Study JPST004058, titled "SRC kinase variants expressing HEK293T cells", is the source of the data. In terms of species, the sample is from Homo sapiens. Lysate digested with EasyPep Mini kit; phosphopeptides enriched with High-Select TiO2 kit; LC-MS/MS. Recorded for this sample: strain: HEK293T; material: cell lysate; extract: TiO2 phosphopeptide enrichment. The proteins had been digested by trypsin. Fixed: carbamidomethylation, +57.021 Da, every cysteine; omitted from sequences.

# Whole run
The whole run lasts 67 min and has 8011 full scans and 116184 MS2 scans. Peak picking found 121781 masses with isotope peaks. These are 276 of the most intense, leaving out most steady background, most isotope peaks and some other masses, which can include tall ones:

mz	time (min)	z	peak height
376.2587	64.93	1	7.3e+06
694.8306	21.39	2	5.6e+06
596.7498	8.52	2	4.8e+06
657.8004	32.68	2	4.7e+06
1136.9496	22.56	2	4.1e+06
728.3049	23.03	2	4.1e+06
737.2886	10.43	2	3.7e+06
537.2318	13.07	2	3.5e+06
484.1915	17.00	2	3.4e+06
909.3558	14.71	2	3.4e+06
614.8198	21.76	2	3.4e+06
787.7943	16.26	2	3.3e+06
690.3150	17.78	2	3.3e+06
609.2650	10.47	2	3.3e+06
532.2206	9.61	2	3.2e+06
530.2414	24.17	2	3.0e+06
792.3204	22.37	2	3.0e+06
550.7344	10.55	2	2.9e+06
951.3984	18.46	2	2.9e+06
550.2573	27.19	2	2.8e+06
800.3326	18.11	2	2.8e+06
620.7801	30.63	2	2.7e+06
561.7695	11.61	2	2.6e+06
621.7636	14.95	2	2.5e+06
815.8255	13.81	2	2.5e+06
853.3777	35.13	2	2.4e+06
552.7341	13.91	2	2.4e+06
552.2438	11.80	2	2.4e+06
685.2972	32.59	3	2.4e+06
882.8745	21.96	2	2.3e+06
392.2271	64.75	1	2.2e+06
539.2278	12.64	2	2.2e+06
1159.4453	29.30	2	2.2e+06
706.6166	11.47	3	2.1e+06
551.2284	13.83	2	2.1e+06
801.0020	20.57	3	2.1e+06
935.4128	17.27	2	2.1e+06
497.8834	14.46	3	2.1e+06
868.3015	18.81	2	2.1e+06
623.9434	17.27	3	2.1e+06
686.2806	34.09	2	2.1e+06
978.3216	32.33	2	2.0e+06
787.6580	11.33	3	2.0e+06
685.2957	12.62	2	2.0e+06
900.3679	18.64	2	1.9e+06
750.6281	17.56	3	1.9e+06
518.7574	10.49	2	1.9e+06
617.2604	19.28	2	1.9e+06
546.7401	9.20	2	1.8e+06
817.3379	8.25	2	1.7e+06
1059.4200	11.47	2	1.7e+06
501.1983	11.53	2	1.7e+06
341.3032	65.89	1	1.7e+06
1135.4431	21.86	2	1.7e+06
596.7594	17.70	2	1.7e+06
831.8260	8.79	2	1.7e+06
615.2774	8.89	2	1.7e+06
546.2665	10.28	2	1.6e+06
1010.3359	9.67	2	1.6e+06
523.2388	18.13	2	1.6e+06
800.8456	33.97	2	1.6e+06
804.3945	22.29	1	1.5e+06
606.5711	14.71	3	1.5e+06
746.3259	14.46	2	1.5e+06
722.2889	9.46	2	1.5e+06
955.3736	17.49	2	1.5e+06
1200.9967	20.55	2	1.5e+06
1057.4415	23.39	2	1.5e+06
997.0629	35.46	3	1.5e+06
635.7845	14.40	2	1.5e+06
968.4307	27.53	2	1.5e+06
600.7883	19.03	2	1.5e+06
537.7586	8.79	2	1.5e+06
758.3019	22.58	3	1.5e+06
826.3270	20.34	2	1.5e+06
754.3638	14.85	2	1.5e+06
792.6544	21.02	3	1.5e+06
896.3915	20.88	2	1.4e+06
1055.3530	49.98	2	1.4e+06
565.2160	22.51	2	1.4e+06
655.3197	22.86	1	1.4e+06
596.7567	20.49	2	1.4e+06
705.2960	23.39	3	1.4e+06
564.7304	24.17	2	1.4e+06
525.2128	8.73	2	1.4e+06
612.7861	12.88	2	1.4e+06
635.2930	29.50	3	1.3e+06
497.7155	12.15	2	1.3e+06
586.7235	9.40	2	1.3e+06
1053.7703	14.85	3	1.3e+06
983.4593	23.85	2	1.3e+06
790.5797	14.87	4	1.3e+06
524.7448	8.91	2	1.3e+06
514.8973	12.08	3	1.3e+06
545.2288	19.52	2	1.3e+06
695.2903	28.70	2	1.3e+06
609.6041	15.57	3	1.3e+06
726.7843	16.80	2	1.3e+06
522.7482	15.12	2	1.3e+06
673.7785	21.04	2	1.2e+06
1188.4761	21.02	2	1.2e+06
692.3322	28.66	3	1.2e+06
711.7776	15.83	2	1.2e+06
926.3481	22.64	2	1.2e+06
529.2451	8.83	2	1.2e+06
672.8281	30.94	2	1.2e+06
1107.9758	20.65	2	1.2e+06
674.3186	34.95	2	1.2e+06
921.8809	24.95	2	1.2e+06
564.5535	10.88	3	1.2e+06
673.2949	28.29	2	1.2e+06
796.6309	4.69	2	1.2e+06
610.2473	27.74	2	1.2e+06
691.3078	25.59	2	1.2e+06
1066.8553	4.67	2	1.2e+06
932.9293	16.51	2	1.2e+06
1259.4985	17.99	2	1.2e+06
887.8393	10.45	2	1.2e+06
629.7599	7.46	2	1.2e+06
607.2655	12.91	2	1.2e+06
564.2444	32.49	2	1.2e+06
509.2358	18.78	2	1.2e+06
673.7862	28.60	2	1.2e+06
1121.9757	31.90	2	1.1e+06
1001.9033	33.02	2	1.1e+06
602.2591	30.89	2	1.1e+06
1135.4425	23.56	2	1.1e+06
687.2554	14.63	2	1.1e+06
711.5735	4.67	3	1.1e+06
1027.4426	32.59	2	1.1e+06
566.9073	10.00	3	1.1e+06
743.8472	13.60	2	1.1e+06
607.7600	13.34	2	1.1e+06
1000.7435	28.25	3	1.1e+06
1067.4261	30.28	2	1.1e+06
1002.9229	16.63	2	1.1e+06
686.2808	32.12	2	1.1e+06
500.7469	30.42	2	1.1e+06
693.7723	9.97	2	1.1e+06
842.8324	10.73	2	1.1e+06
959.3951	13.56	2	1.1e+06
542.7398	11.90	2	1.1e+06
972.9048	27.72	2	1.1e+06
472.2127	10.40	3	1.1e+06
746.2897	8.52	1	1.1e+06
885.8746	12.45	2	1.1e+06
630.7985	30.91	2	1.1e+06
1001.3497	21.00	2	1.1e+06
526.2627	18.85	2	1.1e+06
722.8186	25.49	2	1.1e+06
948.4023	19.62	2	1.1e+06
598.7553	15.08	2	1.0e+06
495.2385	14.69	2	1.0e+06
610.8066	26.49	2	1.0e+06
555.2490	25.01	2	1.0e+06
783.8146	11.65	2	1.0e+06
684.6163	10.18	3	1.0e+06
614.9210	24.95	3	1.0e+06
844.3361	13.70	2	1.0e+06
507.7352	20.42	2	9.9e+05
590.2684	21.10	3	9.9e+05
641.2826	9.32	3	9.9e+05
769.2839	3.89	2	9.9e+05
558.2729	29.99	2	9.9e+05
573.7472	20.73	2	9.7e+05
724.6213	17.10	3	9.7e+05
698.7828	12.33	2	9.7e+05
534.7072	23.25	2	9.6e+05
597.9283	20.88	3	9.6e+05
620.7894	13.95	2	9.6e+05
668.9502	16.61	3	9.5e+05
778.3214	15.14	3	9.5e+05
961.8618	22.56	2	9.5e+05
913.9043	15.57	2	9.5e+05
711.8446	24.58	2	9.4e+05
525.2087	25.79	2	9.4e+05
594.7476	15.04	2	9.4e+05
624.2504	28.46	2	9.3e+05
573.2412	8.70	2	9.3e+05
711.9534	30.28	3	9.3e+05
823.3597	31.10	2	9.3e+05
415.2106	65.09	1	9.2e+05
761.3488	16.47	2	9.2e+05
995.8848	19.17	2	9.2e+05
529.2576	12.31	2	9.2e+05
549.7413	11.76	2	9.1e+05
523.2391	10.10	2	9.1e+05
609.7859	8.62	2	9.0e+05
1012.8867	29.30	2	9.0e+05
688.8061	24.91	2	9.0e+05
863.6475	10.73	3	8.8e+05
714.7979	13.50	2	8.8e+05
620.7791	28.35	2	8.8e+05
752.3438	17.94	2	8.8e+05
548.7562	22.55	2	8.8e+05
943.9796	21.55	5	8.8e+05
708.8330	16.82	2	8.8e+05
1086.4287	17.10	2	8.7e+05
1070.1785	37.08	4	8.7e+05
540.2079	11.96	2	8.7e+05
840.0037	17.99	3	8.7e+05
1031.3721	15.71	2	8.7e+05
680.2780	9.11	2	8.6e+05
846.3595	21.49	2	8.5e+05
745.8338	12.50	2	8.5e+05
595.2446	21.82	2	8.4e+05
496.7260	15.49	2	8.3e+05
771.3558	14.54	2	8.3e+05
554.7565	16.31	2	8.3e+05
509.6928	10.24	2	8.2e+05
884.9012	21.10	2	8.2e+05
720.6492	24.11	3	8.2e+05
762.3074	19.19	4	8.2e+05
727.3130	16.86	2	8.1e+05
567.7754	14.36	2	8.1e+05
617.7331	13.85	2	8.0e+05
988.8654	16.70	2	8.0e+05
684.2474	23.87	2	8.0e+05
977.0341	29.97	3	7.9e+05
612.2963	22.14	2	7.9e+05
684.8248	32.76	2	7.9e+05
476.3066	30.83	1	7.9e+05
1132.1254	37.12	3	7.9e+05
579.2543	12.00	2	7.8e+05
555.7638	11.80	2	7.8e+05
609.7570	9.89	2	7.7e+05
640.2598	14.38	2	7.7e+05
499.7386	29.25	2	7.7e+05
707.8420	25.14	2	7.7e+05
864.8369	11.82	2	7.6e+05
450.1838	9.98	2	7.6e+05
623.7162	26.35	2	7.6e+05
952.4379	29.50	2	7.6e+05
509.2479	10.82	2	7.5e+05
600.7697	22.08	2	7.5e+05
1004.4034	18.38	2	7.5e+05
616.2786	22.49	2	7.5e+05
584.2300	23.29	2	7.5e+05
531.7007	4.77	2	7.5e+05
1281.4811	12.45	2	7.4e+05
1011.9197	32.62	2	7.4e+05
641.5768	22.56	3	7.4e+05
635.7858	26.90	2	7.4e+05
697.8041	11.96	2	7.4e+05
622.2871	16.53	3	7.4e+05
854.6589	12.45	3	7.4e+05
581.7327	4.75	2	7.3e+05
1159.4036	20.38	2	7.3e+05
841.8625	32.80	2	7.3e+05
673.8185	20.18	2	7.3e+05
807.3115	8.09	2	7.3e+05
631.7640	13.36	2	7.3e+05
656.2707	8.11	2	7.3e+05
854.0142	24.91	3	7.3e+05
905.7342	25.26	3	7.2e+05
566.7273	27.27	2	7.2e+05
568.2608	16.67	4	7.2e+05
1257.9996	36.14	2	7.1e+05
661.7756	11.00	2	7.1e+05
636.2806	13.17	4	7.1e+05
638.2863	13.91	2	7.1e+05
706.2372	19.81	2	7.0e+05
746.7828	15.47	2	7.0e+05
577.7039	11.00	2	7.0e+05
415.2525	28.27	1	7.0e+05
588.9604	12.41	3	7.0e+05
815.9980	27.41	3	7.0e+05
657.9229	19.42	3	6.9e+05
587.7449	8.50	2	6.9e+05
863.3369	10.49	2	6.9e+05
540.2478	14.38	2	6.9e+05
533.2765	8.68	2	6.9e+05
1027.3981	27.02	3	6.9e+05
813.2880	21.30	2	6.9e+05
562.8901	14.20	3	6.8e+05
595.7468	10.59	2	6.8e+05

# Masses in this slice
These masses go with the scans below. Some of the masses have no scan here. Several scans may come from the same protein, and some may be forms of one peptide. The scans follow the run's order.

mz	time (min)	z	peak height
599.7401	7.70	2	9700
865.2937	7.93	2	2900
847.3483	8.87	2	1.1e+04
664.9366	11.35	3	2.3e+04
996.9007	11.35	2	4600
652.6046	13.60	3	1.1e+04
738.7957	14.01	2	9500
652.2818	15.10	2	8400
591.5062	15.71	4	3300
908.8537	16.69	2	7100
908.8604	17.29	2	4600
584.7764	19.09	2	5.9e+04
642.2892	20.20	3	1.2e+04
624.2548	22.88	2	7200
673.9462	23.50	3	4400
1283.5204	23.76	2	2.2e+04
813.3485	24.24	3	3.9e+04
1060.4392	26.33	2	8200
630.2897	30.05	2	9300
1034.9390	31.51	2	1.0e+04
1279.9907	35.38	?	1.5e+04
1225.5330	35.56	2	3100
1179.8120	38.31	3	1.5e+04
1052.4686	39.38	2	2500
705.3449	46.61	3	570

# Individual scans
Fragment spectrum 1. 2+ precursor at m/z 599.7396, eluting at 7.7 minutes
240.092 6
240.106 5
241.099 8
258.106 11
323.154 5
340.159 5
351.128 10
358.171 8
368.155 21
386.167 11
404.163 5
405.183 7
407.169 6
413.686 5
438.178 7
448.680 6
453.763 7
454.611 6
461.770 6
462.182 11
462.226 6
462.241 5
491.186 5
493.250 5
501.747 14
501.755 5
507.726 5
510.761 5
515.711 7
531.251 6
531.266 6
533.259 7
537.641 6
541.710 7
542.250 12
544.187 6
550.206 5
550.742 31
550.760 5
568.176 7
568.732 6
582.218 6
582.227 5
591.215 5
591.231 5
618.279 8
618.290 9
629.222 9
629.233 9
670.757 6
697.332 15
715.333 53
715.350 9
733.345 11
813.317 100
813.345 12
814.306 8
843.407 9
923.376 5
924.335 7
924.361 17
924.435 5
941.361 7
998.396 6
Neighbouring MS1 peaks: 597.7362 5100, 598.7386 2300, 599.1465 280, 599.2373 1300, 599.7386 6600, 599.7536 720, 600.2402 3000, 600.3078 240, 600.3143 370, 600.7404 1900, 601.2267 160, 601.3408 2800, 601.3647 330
Fragment matches: 462.226 -> y4, 629.233 -> y5 +S[+79.9663], 813.317 -> y7 +PS, 941.361 -> y8 +Q, 258.106 -> b2 +EQ, 386.167 -> b3 +Q, 531.251 -> y5-H3PO4, 618.279 -> y6-H3PO4, 715.333 -> y7-H3PO4, 843.407 -> y8-H3PO4, 923.376 -> y8-H2O, 924.335 -> y8-NH3, 462.182 -> y8-H2O^2, 240.092 -> b2-H2O, 368.155 -> b3-H2O, 358.171 -> a3, 550.760 -> prec-H3PO4^2, 591.231 -> prec-NH3^2
Rank 1: EQQPSS[+79.9663]ASER
Confidence in the match: 85%
Lower-ranked matches: EQQPSSAS[+79.9663]ER (10%)
Positional isomers that this scan does not fully resolve.

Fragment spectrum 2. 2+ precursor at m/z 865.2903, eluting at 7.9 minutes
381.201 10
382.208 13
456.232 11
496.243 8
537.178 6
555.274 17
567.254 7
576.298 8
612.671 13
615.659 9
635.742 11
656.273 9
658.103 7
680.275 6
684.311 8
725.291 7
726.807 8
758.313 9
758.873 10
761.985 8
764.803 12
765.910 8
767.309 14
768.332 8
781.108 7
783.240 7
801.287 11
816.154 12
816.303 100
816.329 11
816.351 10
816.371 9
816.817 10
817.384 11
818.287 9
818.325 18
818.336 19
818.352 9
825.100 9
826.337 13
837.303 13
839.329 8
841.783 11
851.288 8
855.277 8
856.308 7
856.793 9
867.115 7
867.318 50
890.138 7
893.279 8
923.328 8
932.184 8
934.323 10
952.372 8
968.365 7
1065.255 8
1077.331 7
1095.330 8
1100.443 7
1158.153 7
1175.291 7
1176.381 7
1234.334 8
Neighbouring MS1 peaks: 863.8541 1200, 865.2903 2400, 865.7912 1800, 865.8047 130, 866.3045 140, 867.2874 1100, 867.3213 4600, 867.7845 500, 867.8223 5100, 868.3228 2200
Fragment matches: 555.274 -> y5, 837.303 -> y7 +S[+79.9663]D, 1234.334 -> y10 +S[+79.9663]DD, 381.201 -> b3 +RSH, 893.279 -> b7, 1175.291 -> b9 +S[+79.9663]D, 934.323 -> y8-H2O, 680.275 -> b6-H3PO4, 1077.331 -> b9-H3PO4, 783.240 -> b13-H2O^2, 816.303 -> prec-H3PO4^2, 856.793 -> prec-NH3^2
Rank 1: RSHDS[+79.9663]DDS[+79.9663]DYASSK
Confidence in the match: 55%
Lower-ranked matches: RSHDS[+79.9663]DDSDY[+79.9663]ASSK (25%)
Positional isomers that this scan does not fully resolve.

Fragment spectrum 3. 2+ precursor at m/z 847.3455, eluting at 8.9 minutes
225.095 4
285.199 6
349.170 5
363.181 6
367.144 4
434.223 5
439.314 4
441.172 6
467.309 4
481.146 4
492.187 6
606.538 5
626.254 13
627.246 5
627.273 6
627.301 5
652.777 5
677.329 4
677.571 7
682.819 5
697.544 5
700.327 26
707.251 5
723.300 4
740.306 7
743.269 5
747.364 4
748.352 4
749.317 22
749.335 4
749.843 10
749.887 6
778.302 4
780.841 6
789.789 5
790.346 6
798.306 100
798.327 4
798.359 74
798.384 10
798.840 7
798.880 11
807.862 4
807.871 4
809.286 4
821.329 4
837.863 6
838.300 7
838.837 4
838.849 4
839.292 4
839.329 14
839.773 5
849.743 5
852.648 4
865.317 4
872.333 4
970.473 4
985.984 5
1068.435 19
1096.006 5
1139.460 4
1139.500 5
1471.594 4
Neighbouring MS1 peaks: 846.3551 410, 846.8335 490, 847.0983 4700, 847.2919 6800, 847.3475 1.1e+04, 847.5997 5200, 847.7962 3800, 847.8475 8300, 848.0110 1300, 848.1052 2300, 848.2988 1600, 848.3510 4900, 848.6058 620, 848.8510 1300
Fragment matches: 363.181 -> y3 +SEK, 434.223 -> y4 +A, 747.364 -> y8, 1068.435 -> y11 +PGS[+79.9663], 1139.460 -> y12 +A, 627.273 -> y13^2 +N, 225.095 -> b2 +SH, 441.172 -> b4 +ES, 626.254 -> b6 +NA, 723.300 -> b7 +P, 970.473 -> y11-H3PO4, 798.359 -> prec-H3PO4^2, 838.837 -> prec-NH3^2
Rank 1: SHESNAPGS[+79.9663]AGGQASEK
Confidence in the match: 98%

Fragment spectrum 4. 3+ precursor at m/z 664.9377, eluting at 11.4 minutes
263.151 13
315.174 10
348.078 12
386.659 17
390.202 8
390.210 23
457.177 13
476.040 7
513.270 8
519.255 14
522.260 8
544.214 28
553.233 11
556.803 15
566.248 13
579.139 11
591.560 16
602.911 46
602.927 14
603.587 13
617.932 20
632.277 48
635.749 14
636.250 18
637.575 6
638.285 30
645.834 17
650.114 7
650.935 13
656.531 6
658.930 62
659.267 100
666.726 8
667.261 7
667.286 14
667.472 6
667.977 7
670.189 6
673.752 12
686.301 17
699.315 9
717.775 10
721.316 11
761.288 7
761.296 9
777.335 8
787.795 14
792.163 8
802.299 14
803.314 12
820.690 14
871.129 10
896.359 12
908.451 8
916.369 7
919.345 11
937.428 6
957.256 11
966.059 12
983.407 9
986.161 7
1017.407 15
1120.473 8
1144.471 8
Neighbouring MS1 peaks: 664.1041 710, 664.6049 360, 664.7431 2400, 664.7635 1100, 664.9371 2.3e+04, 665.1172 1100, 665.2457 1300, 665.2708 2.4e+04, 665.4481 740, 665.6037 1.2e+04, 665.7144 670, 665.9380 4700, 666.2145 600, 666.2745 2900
Fragment matches: 390.210 -> y3 +QSR, 519.255 -> y4 +E, 777.335 -> y6 +EE, 717.775 -> y10^2, 761.296 -> y11^2 +S, 602.911 -> y13^3 +RE, 544.214 -> b8^2, 802.299 -> b12^2, 1017.407 -> y8-H2O, 315.174 -> a3, 632.277 -> prec-H3PO4^3, 658.930 -> prec-H2O^3, 659.267 -> prec-NH3^3
Rank 1: ADRESRY[+79.9663]EEEEEQSR
Confidence in the match: 90%

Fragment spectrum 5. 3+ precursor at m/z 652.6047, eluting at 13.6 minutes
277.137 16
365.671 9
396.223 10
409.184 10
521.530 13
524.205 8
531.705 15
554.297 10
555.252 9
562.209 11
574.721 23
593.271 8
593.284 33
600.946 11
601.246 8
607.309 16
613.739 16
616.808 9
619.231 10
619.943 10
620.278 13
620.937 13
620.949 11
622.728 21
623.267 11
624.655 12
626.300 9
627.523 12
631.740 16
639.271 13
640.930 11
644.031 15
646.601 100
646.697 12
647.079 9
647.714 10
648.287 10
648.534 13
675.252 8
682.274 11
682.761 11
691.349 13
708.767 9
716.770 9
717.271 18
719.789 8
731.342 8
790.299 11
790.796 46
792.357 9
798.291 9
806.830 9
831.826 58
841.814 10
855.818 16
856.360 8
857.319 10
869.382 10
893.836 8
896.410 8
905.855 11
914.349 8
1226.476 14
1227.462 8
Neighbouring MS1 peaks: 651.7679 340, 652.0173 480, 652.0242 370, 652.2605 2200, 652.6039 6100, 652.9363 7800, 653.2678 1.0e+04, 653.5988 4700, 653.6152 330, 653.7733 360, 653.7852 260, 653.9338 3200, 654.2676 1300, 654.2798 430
Fragment matches: 607.309 -> y5, 896.410 -> y8 +SDS, 1226.476 -> y10 +SY[+79.9663], 613.739 -> y10^2, 682.274 -> y11^2 +H, 831.826 -> y14^2 +PSD, 593.284 -> b5, 365.671 -> b6^2 +H, 631.740 -> b10^2, 675.252 -> b11^2 +S, 790.299 -> b13^2 +TE, 855.818 -> b14^2 +M, 792.357 -> y7-NH3, 622.728 -> b10-H2O^2, 716.770 -> b12-H2O^2, 717.271 -> b12-NH3^2, 619.943 -> prec-H3PO4^3, 646.601 -> prec-H2O^3, 620.278 -> prec-H3PO4^3 13C
Rank 1: HRPSDHSY[+79.9663]SDSTEMVK
Confidence in the match: 95%

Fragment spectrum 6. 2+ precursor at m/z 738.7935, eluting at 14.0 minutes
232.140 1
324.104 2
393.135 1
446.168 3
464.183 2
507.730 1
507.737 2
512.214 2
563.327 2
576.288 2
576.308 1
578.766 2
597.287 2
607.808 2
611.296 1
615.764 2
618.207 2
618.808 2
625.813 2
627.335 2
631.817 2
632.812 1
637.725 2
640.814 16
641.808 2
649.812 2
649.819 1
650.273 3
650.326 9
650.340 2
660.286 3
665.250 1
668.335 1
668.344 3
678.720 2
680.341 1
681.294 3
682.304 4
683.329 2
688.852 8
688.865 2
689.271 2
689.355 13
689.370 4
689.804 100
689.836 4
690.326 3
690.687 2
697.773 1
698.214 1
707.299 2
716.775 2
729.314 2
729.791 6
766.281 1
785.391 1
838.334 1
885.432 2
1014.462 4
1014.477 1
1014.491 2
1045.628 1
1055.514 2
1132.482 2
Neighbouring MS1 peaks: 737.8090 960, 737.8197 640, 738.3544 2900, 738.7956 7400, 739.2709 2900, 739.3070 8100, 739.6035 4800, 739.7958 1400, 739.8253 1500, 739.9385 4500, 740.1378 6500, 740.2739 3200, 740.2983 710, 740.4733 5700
Fragment matches: 576.288 -> y4, 885.432 -> y7 +TAH, 324.104 -> b2 +S[+79.9663]R, 1055.514 -> y9-H3PO4, 393.135 -> b3-H3PO4, 689.804 -> prec-H3PO4^2, 729.791 -> prec-H2O^2
Rank 1: S[+79.9663]RS[+79.9663]TTAHSWQR
Confidence in the match: 65%
Lower-ranked matches: S[+79.9663]RST[+79.9663]TAHSWQR (25%)
Positional isomers that this scan does not fully resolve.

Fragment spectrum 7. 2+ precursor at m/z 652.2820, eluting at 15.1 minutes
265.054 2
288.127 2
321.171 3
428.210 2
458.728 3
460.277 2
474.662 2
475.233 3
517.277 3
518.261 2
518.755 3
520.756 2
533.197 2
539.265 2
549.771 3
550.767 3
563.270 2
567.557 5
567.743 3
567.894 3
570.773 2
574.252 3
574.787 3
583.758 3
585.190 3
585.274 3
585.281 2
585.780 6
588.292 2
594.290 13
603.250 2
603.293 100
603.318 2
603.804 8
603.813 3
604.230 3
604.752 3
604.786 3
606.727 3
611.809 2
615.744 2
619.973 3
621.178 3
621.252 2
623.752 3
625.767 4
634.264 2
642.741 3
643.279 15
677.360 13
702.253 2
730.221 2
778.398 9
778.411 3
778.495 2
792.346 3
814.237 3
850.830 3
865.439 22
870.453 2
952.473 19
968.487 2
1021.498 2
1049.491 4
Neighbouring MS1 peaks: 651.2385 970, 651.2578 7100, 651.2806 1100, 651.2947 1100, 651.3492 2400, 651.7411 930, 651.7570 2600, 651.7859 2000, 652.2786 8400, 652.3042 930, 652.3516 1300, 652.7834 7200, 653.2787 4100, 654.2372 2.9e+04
Fragment matches: 677.360 -> y7, 778.411 -> y8 +T, 865.439 -> y9 +S, 952.473 -> y10 +S, 603.318 -> y6-NH3, 1021.498 -> y11-H2O, 603.293 -> prec-H3PO4^2, 643.279 -> prec-H2O^2
Rank 1: S[+79.9663]PSSSTGSIASSR
Confidence in the match: 80%
Lower-ranked matches: SPS[+79.9663]SSTGSIASSR (5%)
Positional isomers that this scan does not fully resolve.

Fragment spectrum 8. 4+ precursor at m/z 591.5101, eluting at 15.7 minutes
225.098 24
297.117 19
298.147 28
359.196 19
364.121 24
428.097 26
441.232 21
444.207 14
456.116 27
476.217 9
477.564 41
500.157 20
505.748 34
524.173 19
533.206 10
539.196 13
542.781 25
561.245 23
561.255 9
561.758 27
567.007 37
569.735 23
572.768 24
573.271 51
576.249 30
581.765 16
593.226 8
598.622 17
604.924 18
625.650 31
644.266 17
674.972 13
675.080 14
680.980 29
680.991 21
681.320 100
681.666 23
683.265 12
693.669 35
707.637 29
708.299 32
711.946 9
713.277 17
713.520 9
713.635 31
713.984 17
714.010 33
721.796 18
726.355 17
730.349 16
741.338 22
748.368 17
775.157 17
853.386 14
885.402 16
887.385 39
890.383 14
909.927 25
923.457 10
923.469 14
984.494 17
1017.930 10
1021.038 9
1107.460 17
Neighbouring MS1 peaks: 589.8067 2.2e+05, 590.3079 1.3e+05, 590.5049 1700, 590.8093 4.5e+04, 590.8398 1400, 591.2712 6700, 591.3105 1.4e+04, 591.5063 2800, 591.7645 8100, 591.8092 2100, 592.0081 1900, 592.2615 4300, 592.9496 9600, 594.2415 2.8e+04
Fragment matches: 476.217 -> y4, 887.385 -> y9, 561.255 -> y11^2 +PH, 713.635 -> y20^3, 225.098 -> b2 +SH, 721.796 -> y14-H2O^2, 748.368 -> b7-H2O, 572.768 -> b11-H3PO4^2, 567.007 -> prec-H3PO4^4
Rank 1: SHPETLTHTAS[+79.9663]PHPGGAEEGDR
Confidence in the match: 35%
Lower-ranked matches: SHPET[+79.9663]LTHTASPHPGGAEEGDR (10%); SHPETLT[+79.9663]HTASPHPGGAEEGDR (5%)
Positional isomers that this scan does not fully resolve.

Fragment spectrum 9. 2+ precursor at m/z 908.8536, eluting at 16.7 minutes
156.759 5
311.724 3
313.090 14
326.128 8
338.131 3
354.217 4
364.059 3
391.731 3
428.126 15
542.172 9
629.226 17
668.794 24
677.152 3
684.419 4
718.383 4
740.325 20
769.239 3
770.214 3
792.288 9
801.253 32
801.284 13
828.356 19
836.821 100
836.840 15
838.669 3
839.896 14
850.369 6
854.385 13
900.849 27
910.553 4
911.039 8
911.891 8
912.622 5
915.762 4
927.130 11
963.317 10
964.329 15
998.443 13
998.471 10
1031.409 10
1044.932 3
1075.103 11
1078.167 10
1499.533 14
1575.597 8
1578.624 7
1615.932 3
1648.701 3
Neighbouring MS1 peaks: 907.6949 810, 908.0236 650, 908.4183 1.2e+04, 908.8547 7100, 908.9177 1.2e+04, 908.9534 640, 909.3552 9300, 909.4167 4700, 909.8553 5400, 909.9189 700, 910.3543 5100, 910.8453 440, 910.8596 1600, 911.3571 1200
Fragment matches: 740.325 -> y8, 854.385 -> y10 +GG, 998.443 -> y12 +GS, 1575.597 -> y17, 836.821 -> y18^2 +P, 542.172 -> b5, 963.317 -> b10, 801.253 -> b8-H2O, 428.126 -> int. SPY[+79.9663]
Rank 1: GSPY[+79.9663]GGGYGSGGGSGGYGSR
Confidence in the match: 70%
Lower-ranked matches: GSPYGGGY[+79.9663]GSGGGSGGYGSR (5%)
Positional isomers that this scan does not fully resolve.

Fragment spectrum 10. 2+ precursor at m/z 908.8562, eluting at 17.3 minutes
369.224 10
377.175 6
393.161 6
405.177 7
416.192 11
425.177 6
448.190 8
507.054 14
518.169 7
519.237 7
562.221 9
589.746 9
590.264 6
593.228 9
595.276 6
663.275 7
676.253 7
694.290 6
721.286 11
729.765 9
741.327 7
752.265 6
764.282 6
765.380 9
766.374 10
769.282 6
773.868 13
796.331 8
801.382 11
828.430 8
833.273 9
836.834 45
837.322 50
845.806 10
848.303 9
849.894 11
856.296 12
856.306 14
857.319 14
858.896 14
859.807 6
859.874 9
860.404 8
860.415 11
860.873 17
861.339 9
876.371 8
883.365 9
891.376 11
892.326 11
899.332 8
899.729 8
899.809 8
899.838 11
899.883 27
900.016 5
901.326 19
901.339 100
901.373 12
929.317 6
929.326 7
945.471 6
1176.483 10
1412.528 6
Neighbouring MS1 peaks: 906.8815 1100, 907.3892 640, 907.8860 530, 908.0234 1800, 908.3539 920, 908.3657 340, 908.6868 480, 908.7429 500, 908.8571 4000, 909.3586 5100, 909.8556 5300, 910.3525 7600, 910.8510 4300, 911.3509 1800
Fragment matches: 676.253 -> y6, 1412.528 -> y16, 836.834 -> y18^2 +PY, 405.177 -> b4, 796.331 -> b9, 883.365 -> b10 +S, 721.286 -> b8-H2O, 859.874 -> prec-H3PO4^2, 899.838 -> prec-H2O^2
Rank 1: GSPYGGGYGSGGGSGGY[+79.9663]GSR
Confidence in the match: 30%
Lower-ranked matches: GSPYGGGYGSGGGSGGYGS[+79.9663]R (20%)
Positional isomers that this scan does not fully resolve.

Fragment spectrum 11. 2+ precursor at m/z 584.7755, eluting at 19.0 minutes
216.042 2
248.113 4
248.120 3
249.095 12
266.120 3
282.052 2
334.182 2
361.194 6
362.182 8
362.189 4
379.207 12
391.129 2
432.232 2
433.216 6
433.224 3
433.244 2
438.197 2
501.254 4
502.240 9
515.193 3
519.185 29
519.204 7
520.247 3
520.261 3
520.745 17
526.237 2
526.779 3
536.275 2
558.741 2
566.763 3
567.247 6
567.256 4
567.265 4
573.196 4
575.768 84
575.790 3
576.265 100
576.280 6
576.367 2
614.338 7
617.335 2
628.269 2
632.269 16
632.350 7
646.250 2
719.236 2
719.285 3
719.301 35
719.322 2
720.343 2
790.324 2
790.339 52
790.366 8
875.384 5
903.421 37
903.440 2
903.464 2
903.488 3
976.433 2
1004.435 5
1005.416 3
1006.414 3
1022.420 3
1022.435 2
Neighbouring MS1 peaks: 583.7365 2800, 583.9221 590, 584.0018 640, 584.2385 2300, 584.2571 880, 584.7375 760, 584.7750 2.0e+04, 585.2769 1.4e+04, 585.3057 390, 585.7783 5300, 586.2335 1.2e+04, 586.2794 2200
Fragment matches: 519.185 -> y3 +Y[+79.9663]EK, 632.269 -> y4 +I, 719.301 -> y5 +S, 790.339 -> y6 +A, 903.421 -> y7 +L, 520.745 -> y8^2 +H, 379.207 -> b3 +QHL, 1022.435 -> b8, 248.113 -> b2-H2O, 249.095 -> b2-NH3, 361.194 -> b3-H2O, 362.182 -> b3-NH3, 432.232 -> b4-H2O, 433.216 -> b4-NH3, 520.247 -> b5-NH3, 632.350 -> b6-H2O, 875.384 -> b7-H2O, 438.197 -> b7-H2O^2, 1005.416 -> b8-NH3, 575.768 -> prec-H2O^2, 576.265 -> prec-NH3^2, 515.193 -> int. ASIY[+79.9663], 573.196 -> int. SIY[+79.9663]E, 216.042 -> immonium Y(ph), 1006.414 -> b8-NH3 13C
Rank 1: QHLASIY[+79.9663]EK
Confidence in the match: 99%

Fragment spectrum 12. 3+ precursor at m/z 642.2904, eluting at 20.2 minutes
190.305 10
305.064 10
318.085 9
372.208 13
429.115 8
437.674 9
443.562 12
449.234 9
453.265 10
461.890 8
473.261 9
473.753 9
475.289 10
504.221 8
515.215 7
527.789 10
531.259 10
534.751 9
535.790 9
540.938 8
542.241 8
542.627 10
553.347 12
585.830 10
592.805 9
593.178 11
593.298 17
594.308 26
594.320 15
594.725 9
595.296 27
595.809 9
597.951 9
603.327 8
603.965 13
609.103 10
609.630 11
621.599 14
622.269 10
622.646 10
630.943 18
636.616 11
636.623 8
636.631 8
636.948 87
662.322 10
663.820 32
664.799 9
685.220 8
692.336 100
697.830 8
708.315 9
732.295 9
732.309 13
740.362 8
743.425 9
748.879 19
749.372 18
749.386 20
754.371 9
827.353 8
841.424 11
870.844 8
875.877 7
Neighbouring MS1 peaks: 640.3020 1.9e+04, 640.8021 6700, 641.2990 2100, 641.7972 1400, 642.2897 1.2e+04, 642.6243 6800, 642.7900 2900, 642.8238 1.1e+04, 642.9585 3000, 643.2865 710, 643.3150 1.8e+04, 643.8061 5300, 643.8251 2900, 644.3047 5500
Fragment matches: 743.425 -> y6, 372.208 -> y6^2, 473.261 -> y8^2 +TT, 595.296 -> y10^2 +ED, 663.820 -> y11^2 +H, 692.336 -> y12^2 +G, 748.879 -> y13^2 +L, 841.424 -> y15^2 +GQ, 429.115 -> b3 +Y[+79.9663]GQ, 827.353 -> b14^2, 875.877 -> b15^2 +P, 740.362 -> y13-NH3^2, 609.630 -> prec-H3PO4^3, 636.616 -> prec-NH3^3, 749.386 -> y13^2 13C
Rank 1: Y[+79.9663]GQLGHEDTTSLDRPR
Confidence in the match: 99%

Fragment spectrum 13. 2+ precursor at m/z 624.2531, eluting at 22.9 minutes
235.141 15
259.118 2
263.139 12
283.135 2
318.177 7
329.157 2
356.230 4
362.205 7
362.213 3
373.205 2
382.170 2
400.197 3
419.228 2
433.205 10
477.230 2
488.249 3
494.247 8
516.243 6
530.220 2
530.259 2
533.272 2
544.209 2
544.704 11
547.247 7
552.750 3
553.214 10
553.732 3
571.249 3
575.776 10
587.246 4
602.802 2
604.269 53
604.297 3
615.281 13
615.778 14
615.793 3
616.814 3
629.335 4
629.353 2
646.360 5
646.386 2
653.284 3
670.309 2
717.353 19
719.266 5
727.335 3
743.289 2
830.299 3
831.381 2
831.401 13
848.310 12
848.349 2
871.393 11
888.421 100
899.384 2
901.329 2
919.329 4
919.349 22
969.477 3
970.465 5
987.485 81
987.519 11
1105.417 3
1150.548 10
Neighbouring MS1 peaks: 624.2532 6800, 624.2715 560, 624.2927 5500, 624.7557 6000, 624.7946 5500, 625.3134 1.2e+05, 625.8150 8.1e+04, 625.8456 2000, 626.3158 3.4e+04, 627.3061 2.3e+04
Fragment matches: 719.266 -> y5, 848.310 -> y6 +E, 919.349 -> y7 +A, 1105.417 -> y8 +W, 553.214 -> y8^2, 329.157 -> b3 +AAW, 400.197 -> b4 +A, 901.329 -> b7 +EY[+79.9663]E, 830.299 -> y6-H2O, 544.209 -> y8-H2O^2, 544.704 -> y8-NH3^2
Rank 1: AAWAEY[+79.9663]EAEK
Confidence in the match: 90%

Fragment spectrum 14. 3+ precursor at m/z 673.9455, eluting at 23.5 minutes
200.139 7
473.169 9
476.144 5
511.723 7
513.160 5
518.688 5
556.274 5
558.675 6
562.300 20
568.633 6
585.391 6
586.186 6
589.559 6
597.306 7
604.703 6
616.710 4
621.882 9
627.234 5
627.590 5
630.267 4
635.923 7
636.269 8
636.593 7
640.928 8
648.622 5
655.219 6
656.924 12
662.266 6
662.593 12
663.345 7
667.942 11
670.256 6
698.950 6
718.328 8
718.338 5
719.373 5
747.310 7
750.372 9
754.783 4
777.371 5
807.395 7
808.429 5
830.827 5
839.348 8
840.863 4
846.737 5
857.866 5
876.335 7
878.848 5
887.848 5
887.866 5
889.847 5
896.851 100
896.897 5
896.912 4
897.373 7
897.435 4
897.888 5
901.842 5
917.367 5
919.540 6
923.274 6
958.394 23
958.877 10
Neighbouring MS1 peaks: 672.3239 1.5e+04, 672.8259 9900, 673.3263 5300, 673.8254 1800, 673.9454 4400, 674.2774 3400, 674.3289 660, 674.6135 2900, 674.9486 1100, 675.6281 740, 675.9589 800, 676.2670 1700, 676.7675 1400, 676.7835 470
Fragment matches: 562.300 -> y5, 663.345 -> y6 +T, 750.372 -> y7 +S, 807.395 -> y8 +G, 839.348 -> y13^2, 896.851 -> y14^2 +D, 586.186 -> b4, 830.827 -> y13-NH3^2, 887.848 -> y14-H2O^2, 200.139 -> a2, 667.942 -> prec-H2O^3
Rank 1: NIDY[+79.9663]Y[+79.9663]RLDGSTTAQSR
Confidence in the match: 90%

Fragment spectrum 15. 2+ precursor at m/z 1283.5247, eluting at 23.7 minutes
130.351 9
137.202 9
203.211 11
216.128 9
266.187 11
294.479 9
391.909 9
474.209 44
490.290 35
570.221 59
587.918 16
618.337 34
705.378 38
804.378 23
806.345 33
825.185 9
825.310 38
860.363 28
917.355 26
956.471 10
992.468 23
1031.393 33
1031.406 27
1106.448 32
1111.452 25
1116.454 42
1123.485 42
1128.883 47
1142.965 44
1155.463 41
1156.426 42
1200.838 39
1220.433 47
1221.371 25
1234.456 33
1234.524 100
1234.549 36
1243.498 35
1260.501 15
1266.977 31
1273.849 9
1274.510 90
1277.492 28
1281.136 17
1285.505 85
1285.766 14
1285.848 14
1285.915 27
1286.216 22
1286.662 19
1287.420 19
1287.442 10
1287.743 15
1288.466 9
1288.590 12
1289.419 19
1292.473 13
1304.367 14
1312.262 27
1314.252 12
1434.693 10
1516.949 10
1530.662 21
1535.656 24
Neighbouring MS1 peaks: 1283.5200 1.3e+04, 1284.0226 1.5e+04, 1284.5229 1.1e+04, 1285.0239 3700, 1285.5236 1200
Fragment matches: 570.221 -> y4, 1106.448 -> y9, 1535.656 -> y14, 1111.452 -> y21^2, 917.355 -> b10, 1031.406 -> b11 +N, 1260.501 -> b14 +TGA, 1243.498 -> b14-NH3, 1234.524 -> prec-H3PO4^2, 1274.510 -> prec-H2O^2
Rank 1: AADSQNSGEGNTGAAESSFSQEVS[+79.9663]R
Confidence in the match: 45%
Lower-ranked matches: AADSQNSGEGNTGAAESSFS[+79.9663]QEVSR (25%); AADSQNSGEGNTGAAESS[+79.9663]FSQEVSR (10%); AADSQNSGEGNTGAAES[+79.9663]SFSQEVSR (5%)
Positional isomers that this scan does not fully resolve.

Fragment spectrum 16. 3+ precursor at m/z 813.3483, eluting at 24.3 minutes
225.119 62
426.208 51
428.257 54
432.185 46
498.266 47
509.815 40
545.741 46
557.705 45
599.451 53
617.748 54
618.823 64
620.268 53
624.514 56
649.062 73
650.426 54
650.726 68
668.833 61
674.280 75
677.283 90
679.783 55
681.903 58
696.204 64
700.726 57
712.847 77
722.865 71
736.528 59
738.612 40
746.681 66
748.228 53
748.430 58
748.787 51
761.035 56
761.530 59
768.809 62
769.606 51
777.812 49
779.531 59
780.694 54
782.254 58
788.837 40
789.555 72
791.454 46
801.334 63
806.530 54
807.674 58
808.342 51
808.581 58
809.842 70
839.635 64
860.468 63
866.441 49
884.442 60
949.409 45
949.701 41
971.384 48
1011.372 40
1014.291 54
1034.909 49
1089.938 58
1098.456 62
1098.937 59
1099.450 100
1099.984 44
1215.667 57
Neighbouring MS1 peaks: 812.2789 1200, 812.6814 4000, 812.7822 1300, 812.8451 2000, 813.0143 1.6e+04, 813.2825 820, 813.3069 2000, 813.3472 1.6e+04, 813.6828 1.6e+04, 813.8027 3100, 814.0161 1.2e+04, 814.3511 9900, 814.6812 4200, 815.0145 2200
Fragment matches: no ion series assigned
Rank 1: no reliable match

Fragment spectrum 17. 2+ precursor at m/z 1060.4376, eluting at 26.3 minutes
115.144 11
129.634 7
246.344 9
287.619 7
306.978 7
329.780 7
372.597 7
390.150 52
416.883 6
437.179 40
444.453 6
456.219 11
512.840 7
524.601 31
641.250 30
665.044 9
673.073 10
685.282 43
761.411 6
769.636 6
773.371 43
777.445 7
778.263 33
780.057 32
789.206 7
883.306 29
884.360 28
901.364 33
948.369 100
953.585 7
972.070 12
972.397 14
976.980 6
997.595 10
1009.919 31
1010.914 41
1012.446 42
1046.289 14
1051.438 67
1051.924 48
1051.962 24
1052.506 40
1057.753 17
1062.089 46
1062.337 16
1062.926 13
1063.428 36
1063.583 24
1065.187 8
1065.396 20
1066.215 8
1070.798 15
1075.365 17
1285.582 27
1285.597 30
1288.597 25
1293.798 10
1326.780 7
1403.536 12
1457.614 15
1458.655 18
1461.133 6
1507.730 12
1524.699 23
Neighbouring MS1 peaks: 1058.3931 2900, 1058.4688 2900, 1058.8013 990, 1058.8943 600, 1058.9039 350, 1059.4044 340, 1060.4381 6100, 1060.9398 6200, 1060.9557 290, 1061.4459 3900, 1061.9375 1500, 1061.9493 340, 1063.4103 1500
Fragment matches: 390.150 -> y2 +Y[+79.9663]K, 778.263 -> y6, 948.369 -> y8 +LG, 1009.919 -> y18^2, 685.282 -> b6, 901.364 -> b8 +SE, 972.397 -> b9 +A, 1285.597 -> b12 +SIL, 1457.614 -> b14 +GD, 437.179 -> b4-H2O, 1051.438 -> prec-H2O^2, 1051.924 -> prec-NH3^2
Rank 1: THTDTESEASILGDSGEY[+79.9663]K
Confidence in the match: 99%

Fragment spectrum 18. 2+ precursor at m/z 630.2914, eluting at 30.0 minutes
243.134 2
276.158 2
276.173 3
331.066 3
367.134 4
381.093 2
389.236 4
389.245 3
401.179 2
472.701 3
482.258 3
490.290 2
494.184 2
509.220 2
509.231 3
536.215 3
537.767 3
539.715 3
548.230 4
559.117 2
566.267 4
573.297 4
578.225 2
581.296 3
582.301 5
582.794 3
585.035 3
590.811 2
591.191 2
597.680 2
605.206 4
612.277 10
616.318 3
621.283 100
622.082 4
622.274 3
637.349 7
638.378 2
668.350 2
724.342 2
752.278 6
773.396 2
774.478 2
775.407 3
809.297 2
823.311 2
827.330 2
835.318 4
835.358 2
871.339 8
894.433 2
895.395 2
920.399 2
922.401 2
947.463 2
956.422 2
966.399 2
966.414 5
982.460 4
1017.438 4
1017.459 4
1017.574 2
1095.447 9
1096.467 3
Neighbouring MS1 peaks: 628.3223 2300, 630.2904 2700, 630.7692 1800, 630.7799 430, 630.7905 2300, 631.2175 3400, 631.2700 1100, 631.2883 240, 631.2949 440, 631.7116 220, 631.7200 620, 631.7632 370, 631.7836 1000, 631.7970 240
Fragment matches: 276.158 -> y2 +EK, 389.236 -> y3 +L, 490.290 -> y4 +T, 637.349 -> y5 +F, 1017.438 -> y7 +Y[+79.9663]H, 509.231 -> y7^2, 243.134 -> b2 +EI, 871.339 -> b6, 605.206 -> b4-H2O, 752.278 -> b5-H2O, 966.414 -> b7-H2O, 1095.447 -> b8-H2O, 548.230 -> b8-H2O^2, 581.296 -> prec-H3PO4^2, 621.283 -> prec-H2O^2, 381.093 -> int. Y[+79.9663]H
Rank 1: EIY[+79.9663]HFTLEK
Confidence in the match: 99%

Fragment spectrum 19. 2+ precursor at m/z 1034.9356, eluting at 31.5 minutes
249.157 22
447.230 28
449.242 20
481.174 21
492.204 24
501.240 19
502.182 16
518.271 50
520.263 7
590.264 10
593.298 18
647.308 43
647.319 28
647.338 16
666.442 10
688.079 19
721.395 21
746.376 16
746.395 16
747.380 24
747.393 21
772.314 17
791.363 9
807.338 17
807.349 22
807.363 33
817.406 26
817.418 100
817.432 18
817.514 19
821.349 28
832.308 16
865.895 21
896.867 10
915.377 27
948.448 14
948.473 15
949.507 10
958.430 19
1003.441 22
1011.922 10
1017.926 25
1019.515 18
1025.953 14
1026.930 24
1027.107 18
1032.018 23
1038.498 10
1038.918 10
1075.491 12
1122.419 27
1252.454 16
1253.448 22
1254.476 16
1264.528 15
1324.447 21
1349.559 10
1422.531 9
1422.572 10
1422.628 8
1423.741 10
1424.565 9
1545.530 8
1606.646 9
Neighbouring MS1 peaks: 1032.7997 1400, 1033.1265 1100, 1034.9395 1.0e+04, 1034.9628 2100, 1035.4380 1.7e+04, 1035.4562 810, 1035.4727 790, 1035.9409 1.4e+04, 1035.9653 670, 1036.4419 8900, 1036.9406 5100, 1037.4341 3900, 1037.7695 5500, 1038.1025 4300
Fragment matches: 447.230 -> y4, 518.271 -> y5 +A, 647.308 -> y6 +E, 746.376 -> y7 +V, 817.418 -> y8 +A, 948.448 -> y9 +M, 1349.559 -> y12 +SY[+79.9663]A, 1606.646 -> y14 +EQ, 896.867 -> y16^2 +DA, 807.349 -> b7, 1252.454 -> b10 +Y[+79.9663]AM, 1422.572 -> b12 +AV, 501.240 -> y5-NH3, 249.157 -> a2, 1025.953 -> prec-H2O^2, 1253.448 -> b10 13C
Rank 1: YLDAEQSY[+79.9663]AMAVEAGQSR
Confidence in the match: 85%
Lower-ranked matches: YLDAEQS[+79.9663]YAMAVEAGQSR (15%)
Positional isomers that this scan does not fully resolve.

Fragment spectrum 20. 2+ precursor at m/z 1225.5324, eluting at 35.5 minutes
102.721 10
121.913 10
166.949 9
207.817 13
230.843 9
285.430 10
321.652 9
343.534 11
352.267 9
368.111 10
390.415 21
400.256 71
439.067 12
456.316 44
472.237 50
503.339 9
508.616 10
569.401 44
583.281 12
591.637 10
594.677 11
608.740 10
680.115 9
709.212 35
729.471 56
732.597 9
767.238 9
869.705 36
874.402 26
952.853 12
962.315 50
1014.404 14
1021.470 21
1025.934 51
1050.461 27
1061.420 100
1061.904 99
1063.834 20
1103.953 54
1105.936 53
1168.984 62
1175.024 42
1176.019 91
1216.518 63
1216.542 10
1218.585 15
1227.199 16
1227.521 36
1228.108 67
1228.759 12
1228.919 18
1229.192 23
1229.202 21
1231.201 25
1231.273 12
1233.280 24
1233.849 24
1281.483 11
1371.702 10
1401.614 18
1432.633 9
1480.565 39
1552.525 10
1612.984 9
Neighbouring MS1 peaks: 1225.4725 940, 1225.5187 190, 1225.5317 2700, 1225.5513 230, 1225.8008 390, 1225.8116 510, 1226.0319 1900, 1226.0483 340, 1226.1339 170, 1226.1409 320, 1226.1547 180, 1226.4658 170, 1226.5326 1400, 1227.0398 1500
Fragment matches: 456.316 -> y4, 569.401 -> y5 +L, 1401.614 -> y11, 472.237 -> b4, 1480.565 -> b13, 1103.953 -> b19^2, 1216.518 -> prec-H2O^2
Rank 1: KLDDSCSGSVTY[+79.9663]SY[+79.9663]SALIVPK
Confidence in the match: 65%
Lower-ranked matches: KLDDSCSGSVTY[+79.9663]SYS[+79.9663]ALIVPK (10%)
Positional isomers that this scan does not fully resolve.

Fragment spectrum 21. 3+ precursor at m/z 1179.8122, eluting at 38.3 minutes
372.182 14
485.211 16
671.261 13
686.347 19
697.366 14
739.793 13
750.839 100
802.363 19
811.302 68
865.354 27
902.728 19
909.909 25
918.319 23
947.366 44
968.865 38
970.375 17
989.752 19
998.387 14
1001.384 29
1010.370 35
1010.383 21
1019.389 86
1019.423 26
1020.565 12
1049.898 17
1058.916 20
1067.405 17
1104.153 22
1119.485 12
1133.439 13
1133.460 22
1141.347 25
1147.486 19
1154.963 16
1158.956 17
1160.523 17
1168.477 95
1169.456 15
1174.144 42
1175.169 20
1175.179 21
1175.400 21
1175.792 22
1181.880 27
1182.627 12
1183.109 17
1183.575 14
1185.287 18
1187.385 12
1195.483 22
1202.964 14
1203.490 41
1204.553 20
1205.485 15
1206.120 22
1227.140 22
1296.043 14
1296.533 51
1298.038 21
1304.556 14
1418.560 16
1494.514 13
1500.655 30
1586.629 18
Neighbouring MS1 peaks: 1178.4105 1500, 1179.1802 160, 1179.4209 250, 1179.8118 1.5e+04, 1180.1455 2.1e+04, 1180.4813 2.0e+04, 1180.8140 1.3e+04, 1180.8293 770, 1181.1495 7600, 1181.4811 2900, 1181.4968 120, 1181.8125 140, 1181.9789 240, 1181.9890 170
Fragment matches: 671.261 -> y6, 947.366 -> y8 +FE, 1203.490 -> y11 +AGQ, 1500.655 -> y14 +PTV, 750.839 -> y14^2, 1418.560 -> y25^2, 811.302 -> b13^2, 968.865 -> b16^2 +VDT, 1019.389 -> b17^2 +T, 1296.043 -> b23^2, 1010.383 -> b17-H2O^2, 1058.916 -> b18-H2O^2, 1158.956 -> b20-H2O^2, 1174.144 -> prec-NH3^3
Rank 1: TEDSIRDY[+79.9663]EDGMEVDTTPTVAGQFEDADVDH
Confidence in the match: 45%
Lower-ranked matches: TEDS[+79.9663]IRDYEDGMEVDTTPTVAGQFEDADVDH (5%); T[+79.9663]EDSIRDYEDGMEVDTTPTVAGQFEDADVDH (5%)
Positional isomers that this scan does not fully resolve.

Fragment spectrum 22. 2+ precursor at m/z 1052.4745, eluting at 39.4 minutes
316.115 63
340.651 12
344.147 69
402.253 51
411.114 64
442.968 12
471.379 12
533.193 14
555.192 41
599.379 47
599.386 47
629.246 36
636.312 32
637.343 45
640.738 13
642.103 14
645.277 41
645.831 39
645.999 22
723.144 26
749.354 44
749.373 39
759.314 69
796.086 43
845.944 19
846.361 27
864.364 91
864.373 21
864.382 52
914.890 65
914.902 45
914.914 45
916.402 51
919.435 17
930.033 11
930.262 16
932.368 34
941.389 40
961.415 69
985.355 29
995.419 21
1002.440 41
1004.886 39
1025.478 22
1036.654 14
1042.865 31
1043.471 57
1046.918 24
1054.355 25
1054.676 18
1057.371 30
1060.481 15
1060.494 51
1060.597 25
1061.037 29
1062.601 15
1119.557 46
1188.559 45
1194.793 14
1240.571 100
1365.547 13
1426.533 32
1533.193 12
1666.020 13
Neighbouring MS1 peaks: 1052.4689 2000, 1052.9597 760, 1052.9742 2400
Fragment matches: 402.253 -> y3 +INR, 645.277 -> y4 +Y[+79.9663], 916.402 -> y7 +AEA, 1240.571 -> y10 +PVQ, 864.364 -> b7, 961.415 -> b8 +P, 1060.481 -> b9 +V, 1188.559 -> b10 +Q, 846.361 -> b7-H2O, 1043.471 -> prec-H2O^2
Rank 1: LYLEDDDPVQAEAY[+79.9663]INR
Confidence in the match: 90%

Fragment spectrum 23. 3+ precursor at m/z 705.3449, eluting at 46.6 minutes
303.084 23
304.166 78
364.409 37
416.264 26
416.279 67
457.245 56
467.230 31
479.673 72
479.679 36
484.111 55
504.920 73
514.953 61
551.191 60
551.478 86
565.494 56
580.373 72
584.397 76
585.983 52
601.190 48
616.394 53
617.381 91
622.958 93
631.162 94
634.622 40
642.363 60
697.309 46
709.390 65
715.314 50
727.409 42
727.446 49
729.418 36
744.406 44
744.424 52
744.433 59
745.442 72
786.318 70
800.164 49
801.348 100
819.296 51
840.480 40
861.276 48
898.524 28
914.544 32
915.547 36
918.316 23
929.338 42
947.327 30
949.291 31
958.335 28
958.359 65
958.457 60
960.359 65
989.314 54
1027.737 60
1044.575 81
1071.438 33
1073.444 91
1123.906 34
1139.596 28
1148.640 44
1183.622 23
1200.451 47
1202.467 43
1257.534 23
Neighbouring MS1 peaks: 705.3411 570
Fragment matches: 416.264 -> y3 +IQR, 744.433 -> y6 +QTV, 914.544 -> y8 +GL, 634.622 -> y15^3, 715.314 -> b6, 958.335 -> b7 +Y[+79.9663], 1071.438 -> b8 +I, 1200.451 -> b9 +E, 727.409 -> y6-NH3, 840.480 -> y7-NH3, 697.309 -> b6-H2O, 915.547 -> y8 13C
Rank 1: VLDEEEY[+79.9663]IEGLQTVIQR
Confidence in the match: 90%

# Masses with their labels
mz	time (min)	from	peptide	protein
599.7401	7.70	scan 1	EQQPSS[+79.9663]ASER (site uncertain)	TPR
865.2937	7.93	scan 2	RSHDS[+79.9663]DDS[+79.9663]DYASSK (uncertain)	GPATCH8, if the peptide is right
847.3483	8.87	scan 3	SHESNAPGS[+79.9663]AGGQASEK	MIDEAS
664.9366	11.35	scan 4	ADRESRY[+79.9663]EEEEEQSR	SUPT16H
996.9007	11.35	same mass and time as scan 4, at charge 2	ADRESRY[+79.9663]EEEEEQSR	SUPT16H
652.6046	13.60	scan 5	HRPSDHSY[+79.9663]SDSTEMVK	CHUK
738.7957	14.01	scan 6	S[+79.9663]RS[+79.9663]TTAHSWQR (site uncertain)	GPATCH8
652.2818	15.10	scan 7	S[+79.9663]PSSSTGSIASSR (site uncertain)	ADAM22 (or a close relative)
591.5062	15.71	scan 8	SHPETLTHTAS[+79.9663]PHPGGAEEGDR (only a guess)	ANKS1A, if the peptide is right
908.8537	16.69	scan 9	GSPY[+79.9663]GGGYGSGGGSGGYGSR (uncertain)	HNRNPA3, if the peptide is right
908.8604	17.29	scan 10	GSPYGGGYGSGGGSGGY[+79.9663]GSR (only a guess)	HNRNPA3, if the peptide is right
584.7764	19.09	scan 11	QHLASIY[+79.9663]EK	COPS4
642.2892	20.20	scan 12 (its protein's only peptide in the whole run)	Y[+79.9663]GQLGHEDTTSLDRPR	RCCD1 (rests on one peptide)
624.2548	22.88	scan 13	AAWAEY[+79.9663]EAEK	ATRX
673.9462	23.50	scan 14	NIDY[+79.9663]Y[+79.9663]RLDGSTTAQSR	ATRX
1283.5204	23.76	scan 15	AADSQNSGEGNTGAAESSFSQEVS[+79.9663]R (site uncertain)	TPR
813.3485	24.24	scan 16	unknown	-
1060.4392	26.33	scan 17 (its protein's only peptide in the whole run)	THTDTESEASILGDSGEY[+79.9663]K	PTRH2 (rests on one peptide)
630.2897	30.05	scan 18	EIY[+79.9663]HFTLEK	COPS4
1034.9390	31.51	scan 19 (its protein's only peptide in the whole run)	YLDAEQSY[+79.9663]AMAVEAGQSR (site uncertain)	RMC1 (rests on one peptide)
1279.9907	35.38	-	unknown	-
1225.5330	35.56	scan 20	KLDDSCSGSVTY[+79.9663]SY[+79.9663]SALIVPK (uncertain)	ATRX, if the peptide is right
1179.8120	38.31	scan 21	TEDSIRDY[+79.9663]EDGMEVDTTPTVAGQFEDADVDH (only a guess)	CLNS1A, if the peptide is right
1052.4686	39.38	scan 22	LYLEDDDPVQAEAY[+79.9663]INR	COPS4
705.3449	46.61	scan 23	VLDEEEY[+79.9663]IEGLQTVIQR	ESS2

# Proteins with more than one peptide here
- Scans 1 and 15: 2 peptides of Nucleoprotein TPR (TPR, P12270). These scans cover residues 2031-2065 of its 2363 residues.
- Scans 11, 18 and 22: 3 peptides of COP9 signalosome complex subunit 4 (COPS4, Q9BT78). These scans cover residues 83-91, 108-116 and 154-170 of its 406 residues.
- Scans 13 and 14: 2 peptides of Transcriptional regulator ATRX (ATRX, P46100). These scans cover residues 2080-2095 and 2273-2282 of its 2492 residues. Scan 20 may belong here too.